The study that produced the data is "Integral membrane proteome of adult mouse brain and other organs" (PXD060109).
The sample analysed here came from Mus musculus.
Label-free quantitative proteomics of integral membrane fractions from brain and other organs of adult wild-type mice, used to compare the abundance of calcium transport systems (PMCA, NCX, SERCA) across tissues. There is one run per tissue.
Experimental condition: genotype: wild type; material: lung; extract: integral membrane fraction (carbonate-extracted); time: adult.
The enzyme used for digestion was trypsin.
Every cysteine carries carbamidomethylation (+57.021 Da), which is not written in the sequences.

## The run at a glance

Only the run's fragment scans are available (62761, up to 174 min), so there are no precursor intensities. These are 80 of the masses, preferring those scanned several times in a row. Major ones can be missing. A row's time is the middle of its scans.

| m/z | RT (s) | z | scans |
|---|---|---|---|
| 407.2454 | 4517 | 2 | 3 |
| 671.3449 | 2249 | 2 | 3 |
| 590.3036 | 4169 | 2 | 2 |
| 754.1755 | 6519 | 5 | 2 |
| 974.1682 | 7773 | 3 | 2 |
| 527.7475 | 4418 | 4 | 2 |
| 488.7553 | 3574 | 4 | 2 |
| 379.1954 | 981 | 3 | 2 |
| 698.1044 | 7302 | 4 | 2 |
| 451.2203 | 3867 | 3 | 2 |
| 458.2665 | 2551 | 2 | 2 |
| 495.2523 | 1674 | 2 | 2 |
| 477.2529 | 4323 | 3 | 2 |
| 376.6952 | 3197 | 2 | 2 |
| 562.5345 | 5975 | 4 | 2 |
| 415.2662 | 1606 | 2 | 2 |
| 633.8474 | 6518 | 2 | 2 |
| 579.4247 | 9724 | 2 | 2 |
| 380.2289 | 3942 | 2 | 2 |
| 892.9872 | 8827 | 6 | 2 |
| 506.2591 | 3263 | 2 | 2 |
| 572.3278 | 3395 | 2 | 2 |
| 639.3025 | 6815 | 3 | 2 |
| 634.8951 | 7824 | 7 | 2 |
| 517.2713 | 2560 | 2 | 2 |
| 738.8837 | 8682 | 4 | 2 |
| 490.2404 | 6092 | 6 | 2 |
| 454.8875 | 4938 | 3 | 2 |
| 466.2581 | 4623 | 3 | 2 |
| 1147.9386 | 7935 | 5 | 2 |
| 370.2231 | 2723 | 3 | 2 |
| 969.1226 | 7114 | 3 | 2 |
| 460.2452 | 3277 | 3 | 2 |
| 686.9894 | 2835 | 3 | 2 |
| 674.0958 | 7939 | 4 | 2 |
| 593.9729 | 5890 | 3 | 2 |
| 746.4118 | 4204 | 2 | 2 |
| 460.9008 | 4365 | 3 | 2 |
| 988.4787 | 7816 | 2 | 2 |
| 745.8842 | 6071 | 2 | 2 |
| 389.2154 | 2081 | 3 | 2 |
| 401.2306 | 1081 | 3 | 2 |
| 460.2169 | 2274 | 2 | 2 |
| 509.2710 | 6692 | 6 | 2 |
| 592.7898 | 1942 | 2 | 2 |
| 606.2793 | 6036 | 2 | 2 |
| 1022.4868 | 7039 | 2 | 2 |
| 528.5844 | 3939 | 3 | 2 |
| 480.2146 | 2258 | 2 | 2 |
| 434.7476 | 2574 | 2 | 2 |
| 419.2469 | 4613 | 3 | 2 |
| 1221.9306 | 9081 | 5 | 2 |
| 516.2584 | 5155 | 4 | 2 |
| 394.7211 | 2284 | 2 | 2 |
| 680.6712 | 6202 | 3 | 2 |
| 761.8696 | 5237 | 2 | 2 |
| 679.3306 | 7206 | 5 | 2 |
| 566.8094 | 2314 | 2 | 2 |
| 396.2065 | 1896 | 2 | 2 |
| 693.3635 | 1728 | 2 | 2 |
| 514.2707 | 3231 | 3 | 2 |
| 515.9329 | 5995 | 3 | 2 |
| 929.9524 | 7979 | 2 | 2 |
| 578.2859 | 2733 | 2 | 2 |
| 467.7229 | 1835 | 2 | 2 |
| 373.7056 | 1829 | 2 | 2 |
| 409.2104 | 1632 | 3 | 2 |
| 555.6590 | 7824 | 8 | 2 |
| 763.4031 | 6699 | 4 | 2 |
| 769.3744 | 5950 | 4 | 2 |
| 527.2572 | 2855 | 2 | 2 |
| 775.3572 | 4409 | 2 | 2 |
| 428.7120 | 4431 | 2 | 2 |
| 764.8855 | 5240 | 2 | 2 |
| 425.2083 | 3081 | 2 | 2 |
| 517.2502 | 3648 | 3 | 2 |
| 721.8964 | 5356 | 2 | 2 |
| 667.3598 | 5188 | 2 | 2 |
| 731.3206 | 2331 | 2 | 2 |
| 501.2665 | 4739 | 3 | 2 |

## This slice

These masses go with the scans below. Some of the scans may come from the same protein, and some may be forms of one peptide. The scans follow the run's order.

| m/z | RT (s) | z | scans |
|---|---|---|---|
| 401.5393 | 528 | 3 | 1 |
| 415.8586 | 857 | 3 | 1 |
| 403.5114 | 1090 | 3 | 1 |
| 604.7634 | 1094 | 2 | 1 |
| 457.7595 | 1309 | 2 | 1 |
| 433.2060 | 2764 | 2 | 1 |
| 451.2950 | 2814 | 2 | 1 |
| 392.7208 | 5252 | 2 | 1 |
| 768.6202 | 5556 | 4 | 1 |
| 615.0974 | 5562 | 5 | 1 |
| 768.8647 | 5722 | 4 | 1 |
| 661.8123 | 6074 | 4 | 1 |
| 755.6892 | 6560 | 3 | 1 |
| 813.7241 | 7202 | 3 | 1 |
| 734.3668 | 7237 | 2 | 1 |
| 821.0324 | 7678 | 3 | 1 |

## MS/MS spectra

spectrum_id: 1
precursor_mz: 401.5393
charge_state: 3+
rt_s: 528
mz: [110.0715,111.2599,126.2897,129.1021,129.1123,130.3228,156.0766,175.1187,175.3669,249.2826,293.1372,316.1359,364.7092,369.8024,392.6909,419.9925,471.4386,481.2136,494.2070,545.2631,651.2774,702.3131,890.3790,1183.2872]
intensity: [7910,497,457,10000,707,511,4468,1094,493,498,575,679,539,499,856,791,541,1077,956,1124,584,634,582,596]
Explained peaks: y1 +H (156.0766), y2 +H (293.1372), y4 +SN (494.2070), y5++ +H (316.1359), y6 +A (702.3131), y8 +ST (890.3790), y9++ +A (481.2136), y10++ +K (545.2631), immonium H (110.0715)
Leading candidate: IKASTAHSNHH (confidence 0.99)

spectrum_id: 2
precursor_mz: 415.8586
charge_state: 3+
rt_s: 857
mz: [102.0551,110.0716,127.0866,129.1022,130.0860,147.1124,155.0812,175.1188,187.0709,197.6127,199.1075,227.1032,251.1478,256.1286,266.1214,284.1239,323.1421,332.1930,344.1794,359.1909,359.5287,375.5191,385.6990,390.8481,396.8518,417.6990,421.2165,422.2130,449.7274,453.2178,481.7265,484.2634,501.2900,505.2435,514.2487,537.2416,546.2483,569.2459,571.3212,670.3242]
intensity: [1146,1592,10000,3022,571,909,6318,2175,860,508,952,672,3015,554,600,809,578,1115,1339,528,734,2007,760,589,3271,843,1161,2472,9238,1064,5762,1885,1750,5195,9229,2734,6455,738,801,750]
Explained peaks: y1 +R (175.1188), y4 +P[Oxidation]GR (501.2900), y4++ (251.1478), y6++ +GE (344.1794), y7++ +M[Oxidation] (417.6990), y8++ +A (453.2178), y9++ +G (481.7265), y10++ +E (546.2483), y11+++ +P (396.8518), b2 +GP (155.0812), b3 +E (284.1239), y4-NH3 (484.2634), y6-NH3 (670.3242), y7-CH4SO++ (385.6990), y8-CH4SO++ (421.2165), y9-CH4SO++ (449.7274), y10-CH4SO++ (514.2487), y10-H2O++ (537.2416), a2 (127.0866), a3 (256.1286), int EG (187.0709), int PE-CO (199.1075), int PE (227.1032), immonium E (102.0551)
Leading candidate: GPEGAM[Oxidation]GEP[Oxidation]GRR (confidence 0.70); none of these (confidence 0.30)

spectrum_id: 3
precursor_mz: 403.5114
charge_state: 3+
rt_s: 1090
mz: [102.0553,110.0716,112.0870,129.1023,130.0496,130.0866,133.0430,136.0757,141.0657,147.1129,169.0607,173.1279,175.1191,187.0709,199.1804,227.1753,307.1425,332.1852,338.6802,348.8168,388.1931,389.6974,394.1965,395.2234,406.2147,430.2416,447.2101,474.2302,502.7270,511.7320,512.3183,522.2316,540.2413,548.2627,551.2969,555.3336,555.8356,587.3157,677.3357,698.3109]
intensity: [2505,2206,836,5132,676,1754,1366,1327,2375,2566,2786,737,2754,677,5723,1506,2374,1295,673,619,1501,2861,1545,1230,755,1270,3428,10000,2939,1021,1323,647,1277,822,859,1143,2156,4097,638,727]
Explained peaks: y1 +K (147.1129), y2 +C (307.1425), y3 +V (406.2147), y5++ +RT (332.1852), y6++ +D (389.6974), y7++ +D (447.2101), y8++ +E (511.7320), y9++ +G (540.2413), b2 +EG (187.0709), y1-H2O (129.1023), y1-NH3 (130.0866), y8-H2O++ (502.7270), b2-H2O (169.0607), a1 (102.0553), immonium R-NH3 (112.0870), immonium C(cam) (133.0430)
Leading candidate: EGEDDRTVCK (confidence 0.99)

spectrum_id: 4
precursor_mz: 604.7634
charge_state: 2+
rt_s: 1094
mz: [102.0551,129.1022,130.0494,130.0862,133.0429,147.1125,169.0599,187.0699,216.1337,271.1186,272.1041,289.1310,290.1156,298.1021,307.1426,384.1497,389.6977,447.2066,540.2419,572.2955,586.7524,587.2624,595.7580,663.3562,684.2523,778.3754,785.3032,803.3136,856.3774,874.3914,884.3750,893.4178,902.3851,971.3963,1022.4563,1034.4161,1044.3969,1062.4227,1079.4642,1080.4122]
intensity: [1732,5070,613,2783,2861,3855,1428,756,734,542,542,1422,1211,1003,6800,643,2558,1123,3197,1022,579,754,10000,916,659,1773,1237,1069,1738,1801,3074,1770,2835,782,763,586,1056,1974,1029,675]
Same neutral mass as scan 3, in a different charge state and at about the same time. Shared peaks include scan 3's b2, y1, y2, y6++, y7++ and y9++.
Explained peaks: y1 +K (147.1125), y2 +C (307.1426), y5 +RTV (663.3562), y6 +D (778.3754), y6++ (389.6977), y7 +D (893.4178), y7++ (447.2066), y8 +E (1022.4563), y9 +G (1079.4642), y9++ (540.2419), b2 +EG (187.0699), b7 (803.3136), b8 +V (902.3851), b9 +C (1062.4227), y1-H2O (129.1022), y1-NH3 (130.0862), y2-H2O (289.1310), y2-NH3 (290.1156), b2-H2O (169.0599), b3-H2O (298.1021), b6-H2O (684.2523), b7-H2O (785.3032), b8-H2O (884.3750), b9-H2O (1044.3969), a1 (102.0551), a8 (874.3914), a9 (1034.4161), parent-H2O++ (595.7580), immonium C(cam) (133.0429)
Leading candidate: EGEDDRTVCK (confidence 0.99)

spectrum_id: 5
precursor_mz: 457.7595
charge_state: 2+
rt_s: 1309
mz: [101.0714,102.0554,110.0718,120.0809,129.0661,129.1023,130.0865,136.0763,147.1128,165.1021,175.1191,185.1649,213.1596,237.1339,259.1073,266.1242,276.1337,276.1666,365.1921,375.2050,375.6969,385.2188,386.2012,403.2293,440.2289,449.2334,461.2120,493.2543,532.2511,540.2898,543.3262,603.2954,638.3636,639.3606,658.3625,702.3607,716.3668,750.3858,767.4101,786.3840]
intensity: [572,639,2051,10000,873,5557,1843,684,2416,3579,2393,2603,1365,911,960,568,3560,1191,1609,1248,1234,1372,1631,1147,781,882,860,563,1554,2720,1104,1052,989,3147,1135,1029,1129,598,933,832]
Explained peaks: y1 +K (147.1128), y4 +HM[Oxidation]T (532.2511), y5 +A (603.2954), y6 +V (702.3607), b2 +LV (213.1596), y1-H2O (129.1023), y1-NH3 (130.0865), y6-CH4SO (638.3636), a2 (185.1649), immonium H (110.0718)
Leading candidate: LVVAHM[Oxidation]TK (confidence 0.99)

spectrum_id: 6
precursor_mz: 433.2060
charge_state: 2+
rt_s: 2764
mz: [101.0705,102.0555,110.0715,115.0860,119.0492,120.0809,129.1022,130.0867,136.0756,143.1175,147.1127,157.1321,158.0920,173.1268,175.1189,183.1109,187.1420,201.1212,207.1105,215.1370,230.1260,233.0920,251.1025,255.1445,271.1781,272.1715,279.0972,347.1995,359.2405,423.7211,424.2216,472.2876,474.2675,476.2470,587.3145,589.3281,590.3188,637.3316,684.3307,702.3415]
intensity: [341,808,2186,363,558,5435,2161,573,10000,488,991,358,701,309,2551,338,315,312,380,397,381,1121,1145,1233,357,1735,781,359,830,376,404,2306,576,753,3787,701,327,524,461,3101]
Explained peaks: y1 +R (175.1189), y2 +P (272.1715), y4 +SI (472.2876), y5 +D (587.3145), y6 +D (702.3415), b2 +YD (279.0972), y1-NH3 (158.0920), y2-NH3 (255.1445), y6-H2O (684.3307), a2 (251.1025), int SI-CO (173.1268), int SI-H2O (183.1109), int SI (201.1212), immonium Y (136.0756)
Leading candidate: YDDSIPR (confidence 0.99)

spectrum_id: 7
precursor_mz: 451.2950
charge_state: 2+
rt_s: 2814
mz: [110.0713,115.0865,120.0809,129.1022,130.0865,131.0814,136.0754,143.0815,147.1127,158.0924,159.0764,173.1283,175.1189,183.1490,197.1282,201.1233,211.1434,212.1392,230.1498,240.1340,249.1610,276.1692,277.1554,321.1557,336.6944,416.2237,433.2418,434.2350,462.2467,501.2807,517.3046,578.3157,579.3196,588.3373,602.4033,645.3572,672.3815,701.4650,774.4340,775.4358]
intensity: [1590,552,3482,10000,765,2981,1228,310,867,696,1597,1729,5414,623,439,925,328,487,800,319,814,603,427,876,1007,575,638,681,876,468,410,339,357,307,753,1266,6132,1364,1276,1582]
Explained peaks: y1 +R (175.1189), y5 (602.4033), y6 +V (701.4650), b2 +TV (201.1233), y1-NH3 (158.0924), a2 (173.1283)
Leading candidate: TVVSVLKR (confidence 0.90)

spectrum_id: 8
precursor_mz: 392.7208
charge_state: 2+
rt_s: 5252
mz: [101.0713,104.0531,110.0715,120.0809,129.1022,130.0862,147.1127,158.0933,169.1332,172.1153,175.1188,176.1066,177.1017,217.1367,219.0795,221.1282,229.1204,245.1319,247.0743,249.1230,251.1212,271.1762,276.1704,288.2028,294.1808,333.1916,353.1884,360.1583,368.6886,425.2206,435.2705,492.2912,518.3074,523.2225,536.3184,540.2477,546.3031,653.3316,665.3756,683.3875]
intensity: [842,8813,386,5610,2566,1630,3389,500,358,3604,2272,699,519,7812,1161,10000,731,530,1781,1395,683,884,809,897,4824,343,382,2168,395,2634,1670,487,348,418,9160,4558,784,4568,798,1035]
Explained peaks: nothing assigned
Leading candidate: no peptide assigned

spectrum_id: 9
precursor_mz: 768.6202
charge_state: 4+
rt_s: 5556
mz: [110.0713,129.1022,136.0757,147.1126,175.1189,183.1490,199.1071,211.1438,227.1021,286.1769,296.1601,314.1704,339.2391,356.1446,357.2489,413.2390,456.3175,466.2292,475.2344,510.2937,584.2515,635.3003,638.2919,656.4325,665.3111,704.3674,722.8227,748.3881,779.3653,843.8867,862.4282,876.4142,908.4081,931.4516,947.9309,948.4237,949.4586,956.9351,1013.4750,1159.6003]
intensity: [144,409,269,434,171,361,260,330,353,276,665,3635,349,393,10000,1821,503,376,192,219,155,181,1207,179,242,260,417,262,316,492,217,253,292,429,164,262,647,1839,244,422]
Explained peaks: y1 +R (175.1189), y6 (704.3674), y8 +GD (876.4142), y9 +H (1013.4750), y12++ +TNT (665.3111), y13++ +D (722.8227), y14++ +I (779.3653), y15++ +E (843.8867), y16++ +E (908.4081), y17++ +P (956.9351), y17+++ (638.2919), b5 (635.3003), b6 +L (748.3881), b7 +N (862.4282), b8 +S (949.4586), b8++ (475.2344), b10 +PL (1159.6003), y17-H2O++ (947.9309), y17-NH3++ (948.4237), b8-H2O (931.4516), b8-H2O++ (466.2292), int PEE (356.1446), int PEEID (584.2515), immonium H (110.0713), immonium Y (136.0757)
Leading candidate: KLDDYLNSPLPEEIDTNTHGDEKGSQR (confidence 0.99)

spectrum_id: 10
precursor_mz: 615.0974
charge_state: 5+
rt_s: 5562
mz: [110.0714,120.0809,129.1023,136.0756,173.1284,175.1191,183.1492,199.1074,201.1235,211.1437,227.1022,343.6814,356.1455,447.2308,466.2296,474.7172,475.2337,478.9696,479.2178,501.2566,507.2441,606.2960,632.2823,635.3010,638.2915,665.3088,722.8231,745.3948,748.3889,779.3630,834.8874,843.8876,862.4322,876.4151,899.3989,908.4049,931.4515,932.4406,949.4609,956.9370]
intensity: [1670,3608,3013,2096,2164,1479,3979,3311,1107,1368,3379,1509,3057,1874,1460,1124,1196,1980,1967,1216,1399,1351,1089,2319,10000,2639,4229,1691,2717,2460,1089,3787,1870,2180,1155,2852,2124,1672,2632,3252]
Same neutral mass as scan 9, at another charge and at about the same time. Recurring here: scan 9's y8, y12++, y13++, y14++, y15++, y16++, y17++ and y17+++.
Explained peaks: y1 +R (175.1191), y4 +GSQ (447.2308), y8 (876.4151), y9++ +H (507.2441), y12++ +TNT (665.3088), y13++ +D (722.8231), y14++ +I (779.3630), y15++ +E (843.8876), y16++ +E (908.4049), y17++ +P (956.9370), y17+++ (638.2915), b5 (635.3010), b6 +L (748.3889), b7 +N (862.4322), b8 +S (949.4609), b8++ (475.2337), y6-H2O++ (343.6814), y15-H2O++ (834.8874), y16-H2O++ (899.3989), b8-H2O (931.4515), b8-NH3 (932.4406), b8-H2O++ (466.2296), int PL-CO (183.1492), int PE-CO (199.1074), int PL (211.1437), int PE (227.1022), int PEE (356.1455), immonium H (110.0714), immonium Y (136.0756)
Leading candidate: KLDDYLNSPLPEEIDTNTHGDEKGSQR (confidence 0.99)

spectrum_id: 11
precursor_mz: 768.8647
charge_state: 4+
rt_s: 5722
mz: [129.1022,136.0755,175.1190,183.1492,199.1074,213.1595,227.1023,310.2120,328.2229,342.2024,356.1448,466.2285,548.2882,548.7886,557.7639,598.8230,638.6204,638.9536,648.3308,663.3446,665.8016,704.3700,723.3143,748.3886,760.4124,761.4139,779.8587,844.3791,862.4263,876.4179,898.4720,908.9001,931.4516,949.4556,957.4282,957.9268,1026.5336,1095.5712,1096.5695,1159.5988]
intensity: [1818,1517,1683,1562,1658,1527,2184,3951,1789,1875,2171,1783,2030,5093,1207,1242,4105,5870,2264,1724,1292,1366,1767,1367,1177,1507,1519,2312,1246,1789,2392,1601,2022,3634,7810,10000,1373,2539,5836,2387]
Against scan 9, this peptide measures about 0.98 Da heavier. Recurring here: that scan's b6, b7, b8, b10, y1, y6 and y8. Moved by the same mass, divided by the ion's charge: that scan's y12++ to 665.8016, y13++ to 723.3143, y14++ to 779.8587, y15++ to 844.3791, y16++ to 908.9001.
Explained peaks: y1 +R (175.1190), y6 (704.3700), y8 +GD (876.4179), y10++ +TH (557.7639), y12++ +TN[Deamidated] (665.8016), y13++ +D (723.3143), y14++ +I (779.8587), y15++ +E (844.3791), y16++ +E (908.9001), y17++ +P (957.4282), y17+++ (638.6204), b6 (748.3886), b7 +N (862.4263), b8 +S (949.4556), b10 +PL (1159.5988), b8-H2O (931.4516), b8-H2O++ (466.2285), int PEE (356.1448), immonium Y (136.0755), y17+++ iso1 (638.9536), y17++ iso1 (957.9268)
Leading candidate: KLDDYLNSPLPEEIDTN[Deamidated]THGDEKGSQR (confidence 0.95)

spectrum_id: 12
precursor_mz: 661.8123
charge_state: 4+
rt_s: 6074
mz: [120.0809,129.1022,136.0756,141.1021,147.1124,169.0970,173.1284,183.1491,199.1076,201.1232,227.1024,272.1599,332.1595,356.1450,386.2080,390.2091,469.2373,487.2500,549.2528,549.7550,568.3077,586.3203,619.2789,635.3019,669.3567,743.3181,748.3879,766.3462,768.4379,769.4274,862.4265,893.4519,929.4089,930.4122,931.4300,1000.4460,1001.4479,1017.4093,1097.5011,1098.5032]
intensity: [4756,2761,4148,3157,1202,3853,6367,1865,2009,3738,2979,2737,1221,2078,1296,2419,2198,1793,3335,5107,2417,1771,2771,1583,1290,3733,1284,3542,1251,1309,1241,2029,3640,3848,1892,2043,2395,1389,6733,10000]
Relative to scan 11, the neutral mass is about 428.21 Da lighter. The peaks in common include scan 11's b6 and b7. Moved by the same mass, divided by the ion's charge: scan 11's y17++ to 743.3181 (y13++ here).
Explained peaks: y1 +K (147.1124), y9 (1017.4093), y13++ (743.3181), b5 (635.3019), b6 +L (748.3879), b7 +N (862.4265), y1-H2O (129.1022), immonium Y (136.0756)
Leading candidate: KLDDYLNSPLPEEIDTN[Deamidated]THGDEK (confidence 0.70); none of these (confidence 0.30)

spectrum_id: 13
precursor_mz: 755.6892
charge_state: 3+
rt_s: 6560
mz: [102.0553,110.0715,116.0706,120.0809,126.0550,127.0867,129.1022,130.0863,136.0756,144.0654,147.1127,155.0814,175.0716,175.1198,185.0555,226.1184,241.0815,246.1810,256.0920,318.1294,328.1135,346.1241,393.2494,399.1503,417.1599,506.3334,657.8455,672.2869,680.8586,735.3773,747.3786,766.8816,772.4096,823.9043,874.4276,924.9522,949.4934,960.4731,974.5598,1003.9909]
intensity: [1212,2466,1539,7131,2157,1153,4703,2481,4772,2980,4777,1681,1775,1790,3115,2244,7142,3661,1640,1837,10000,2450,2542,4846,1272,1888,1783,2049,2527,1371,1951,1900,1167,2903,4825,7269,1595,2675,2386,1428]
Explained peaks: y1 +K (147.1127), y2 +V (246.1810), y3 +F (393.2494), y4 +L (506.3334), y8 (974.5598), y11++ +DRD (680.8586), y13++ +GD (766.8816), y14++ +N (823.9043), y15++ +T (874.4276), y16++ +T (924.9522), y17++ +A (960.4731), y18++ +S (1003.9909), b1 +[Acetyl]-T (144.0654), b3 +DS (346.1241), b4 +A (417.1599), y1-H2O (129.1022), y1-NH3 (130.0863), b2-H2O (241.0815), b3-H2O (328.1135), b4-H2O (399.1503), a1 (116.0706), a3 (318.1294), immonium E (102.0553), immonium F (120.0809)
Leading candidate: [Acetyl]-TDSATTNGDDRDPEIELFVK (confidence 0.99)

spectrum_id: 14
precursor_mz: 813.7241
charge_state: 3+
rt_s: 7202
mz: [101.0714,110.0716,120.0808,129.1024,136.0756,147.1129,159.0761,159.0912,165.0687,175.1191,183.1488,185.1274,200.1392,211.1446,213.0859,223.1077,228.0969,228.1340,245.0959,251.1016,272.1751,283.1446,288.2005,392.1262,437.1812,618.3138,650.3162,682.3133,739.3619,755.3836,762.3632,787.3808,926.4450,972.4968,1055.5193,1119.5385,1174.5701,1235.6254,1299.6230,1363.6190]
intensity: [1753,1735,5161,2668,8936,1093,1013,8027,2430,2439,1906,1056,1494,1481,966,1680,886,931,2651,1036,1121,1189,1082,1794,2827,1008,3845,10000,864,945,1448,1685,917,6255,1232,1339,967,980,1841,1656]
Explained peaks: y1 +R (175.1191), y2 +I (288.2005), y6 (762.3632), y8 +PL (972.4968), y9 +M[Oxidation] (1119.5385), y11 +PM[Oxidation] (1363.6190), y11++ (682.3133), y13++ +PL (787.3808), b2 +SY (251.1016), b3 +W (437.1812), y11-CH4SO (1299.6230), y11-CH4SO++ (650.3162), y13-CH4SO++ (755.3836), a2 (223.1077), int SA (159.0761), int PL-CO (183.1488), int PL (211.1446), int PM[Oxidation] (245.0959), immonium Y (136.0756), immonium W (159.0912)
Leading candidate: SYWLSSAAPLPM[Oxidation]M[Oxidation]PLSEEEIR (confidence 0.90)

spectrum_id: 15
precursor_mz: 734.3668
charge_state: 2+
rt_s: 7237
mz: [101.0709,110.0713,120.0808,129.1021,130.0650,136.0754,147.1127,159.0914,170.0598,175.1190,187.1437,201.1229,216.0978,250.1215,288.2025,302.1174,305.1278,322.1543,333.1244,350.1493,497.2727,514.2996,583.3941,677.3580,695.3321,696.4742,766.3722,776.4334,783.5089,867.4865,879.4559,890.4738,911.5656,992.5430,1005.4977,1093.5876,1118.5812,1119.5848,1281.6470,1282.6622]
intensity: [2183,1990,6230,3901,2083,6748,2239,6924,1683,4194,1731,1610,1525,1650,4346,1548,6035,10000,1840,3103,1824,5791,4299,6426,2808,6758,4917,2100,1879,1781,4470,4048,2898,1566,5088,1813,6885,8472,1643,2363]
Explained peaks: y1 +R (175.1190), y2 +L (288.2025), y4 +PE (514.2996), y5 +Y (677.3580), y6 +V (776.4334), y7 +N (890.4738), y8 +D (1005.4977), y9 +L (1118.5812), y10 +Y (1281.6470), b2 +WY (350.1493), y4-NH3 (497.2727), a2 (322.1543), immonium Y (136.0754), immonium W (159.0914), y9 iso1 (1119.5848)
Leading candidate: WYLDNVYPELR (confidence 0.99)
Further peaks fit a co-eluting peptide: RLVTLISQQATLLASNEAFK, charge 3, m/z 735.09; its peaks: y1 (147.1127), b5 (583.3941), y6 (695.3321), b6 (696.4742), y7 (766.3722), b7 (783.5089), y8 (879.4559), b8 (911.5656), y9 (992.5430), y10 (1093.5876)

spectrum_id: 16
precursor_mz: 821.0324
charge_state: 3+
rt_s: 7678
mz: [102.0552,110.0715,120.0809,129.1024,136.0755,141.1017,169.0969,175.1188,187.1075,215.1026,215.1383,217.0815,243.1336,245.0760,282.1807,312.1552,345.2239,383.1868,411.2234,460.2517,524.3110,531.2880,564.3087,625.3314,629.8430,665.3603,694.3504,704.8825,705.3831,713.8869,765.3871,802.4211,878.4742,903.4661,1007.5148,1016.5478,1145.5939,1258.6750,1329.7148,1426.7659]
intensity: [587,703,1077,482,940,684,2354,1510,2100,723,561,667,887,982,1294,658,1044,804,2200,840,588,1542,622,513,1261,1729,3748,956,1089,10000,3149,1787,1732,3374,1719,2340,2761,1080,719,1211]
Explained peaks: y1 +R (175.1188), y3 +VA (345.2239), y4 +D (460.2517), y5 +A (531.2880), y6 +Y (694.3504), y7 +A (765.3871), y8 +L (878.4742), y9 +E (1007.5148), b2 +DE (245.0760), a2 (217.0815), immonium E (102.0552), immonium F (120.0809), immonium Y (136.0755)
Leading candidate: DEFTNTCAADSEIELAYADVAR (confidence 0.90)
Further peaks fit a co-eluting peptide: DVPALEITHTFLER, charge 2, m/z 820.93; its peaks: b2 (215.1026), b3 (312.1552), y5 (665.3603), y6 (802.4211), y7 (903.4661), y8 (1016.5478), y9 (1145.5939), y10 (1258.6750), y11 (1329.7148), y12 (1426.7659)

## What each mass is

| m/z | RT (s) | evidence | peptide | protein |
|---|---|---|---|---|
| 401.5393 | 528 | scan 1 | IKASTAHSNHH | Cept1 |
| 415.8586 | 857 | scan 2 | GPEGAM[Oxidation]GEP[Oxidation]GRR (uncertain) | Col4a4, if the peptide is right |
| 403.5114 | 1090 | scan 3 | EGEDDRTVCK | Clu |
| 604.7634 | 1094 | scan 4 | EGEDDRTVCK | Clu |
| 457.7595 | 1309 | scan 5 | LVVAHM[Oxidation]TK | Cept1 |
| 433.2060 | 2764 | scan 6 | YDDSIPR | Itga6 |
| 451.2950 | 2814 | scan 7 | TVVSVLKR | Galnt2 |
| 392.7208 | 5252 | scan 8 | unlabelled | - |
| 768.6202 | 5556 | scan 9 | KLDDYLNSPLPEEIDTNTHGDEKGSQR | Clic5 |
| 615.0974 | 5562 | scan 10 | KLDDYLNSPLPEEIDTNTHGDEKGSQR | Clic5 |
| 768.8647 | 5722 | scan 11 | KLDDYLNSPLPEEIDTN[Deamidated]THGDEKGSQR | Clic5 |
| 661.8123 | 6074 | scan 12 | KLDDYLNSPLPEEIDTN[Deamidated]THGDEK (uncertain) | Clic5, if the peptide is right |
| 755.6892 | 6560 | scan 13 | [Acetyl]-TDSATTNGDDRDPEIELFVK | Clic5 |
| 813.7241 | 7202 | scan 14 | SYWLSSAAPLPM[Oxidation]M[Oxidation]PLSEEEIR | Col4a4 |
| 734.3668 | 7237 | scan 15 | WYLDNVYPELR | Galnt2 |
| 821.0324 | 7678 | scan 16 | DEFTNTCAADSEIELAYADVAR | Clic5 |

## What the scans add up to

- Scans 1 and 5: 2 peptides of Choline/ethanolaminephosphotransferase 1 (Cept1, Q8BGS7). These scans cover residues 334-341 and 406-416 of its 416 residues.
- Scans 7 and 15: 2 peptides of Polypeptide N-acetylgalactosaminyltransferase 2 (Galnt2, Q6PB93). These scans cover residues 154-161 and 427-437 of its 570 residues.
- Scans 9, 10, 11, 13 and 16: 3 peptides of Chloride intracellular channel protein 5 (Clic5, Q8BXK9). These scans cover residues 2-21, 147-173 and 225-246 of its 251 residues. Scan 12 may belong here too.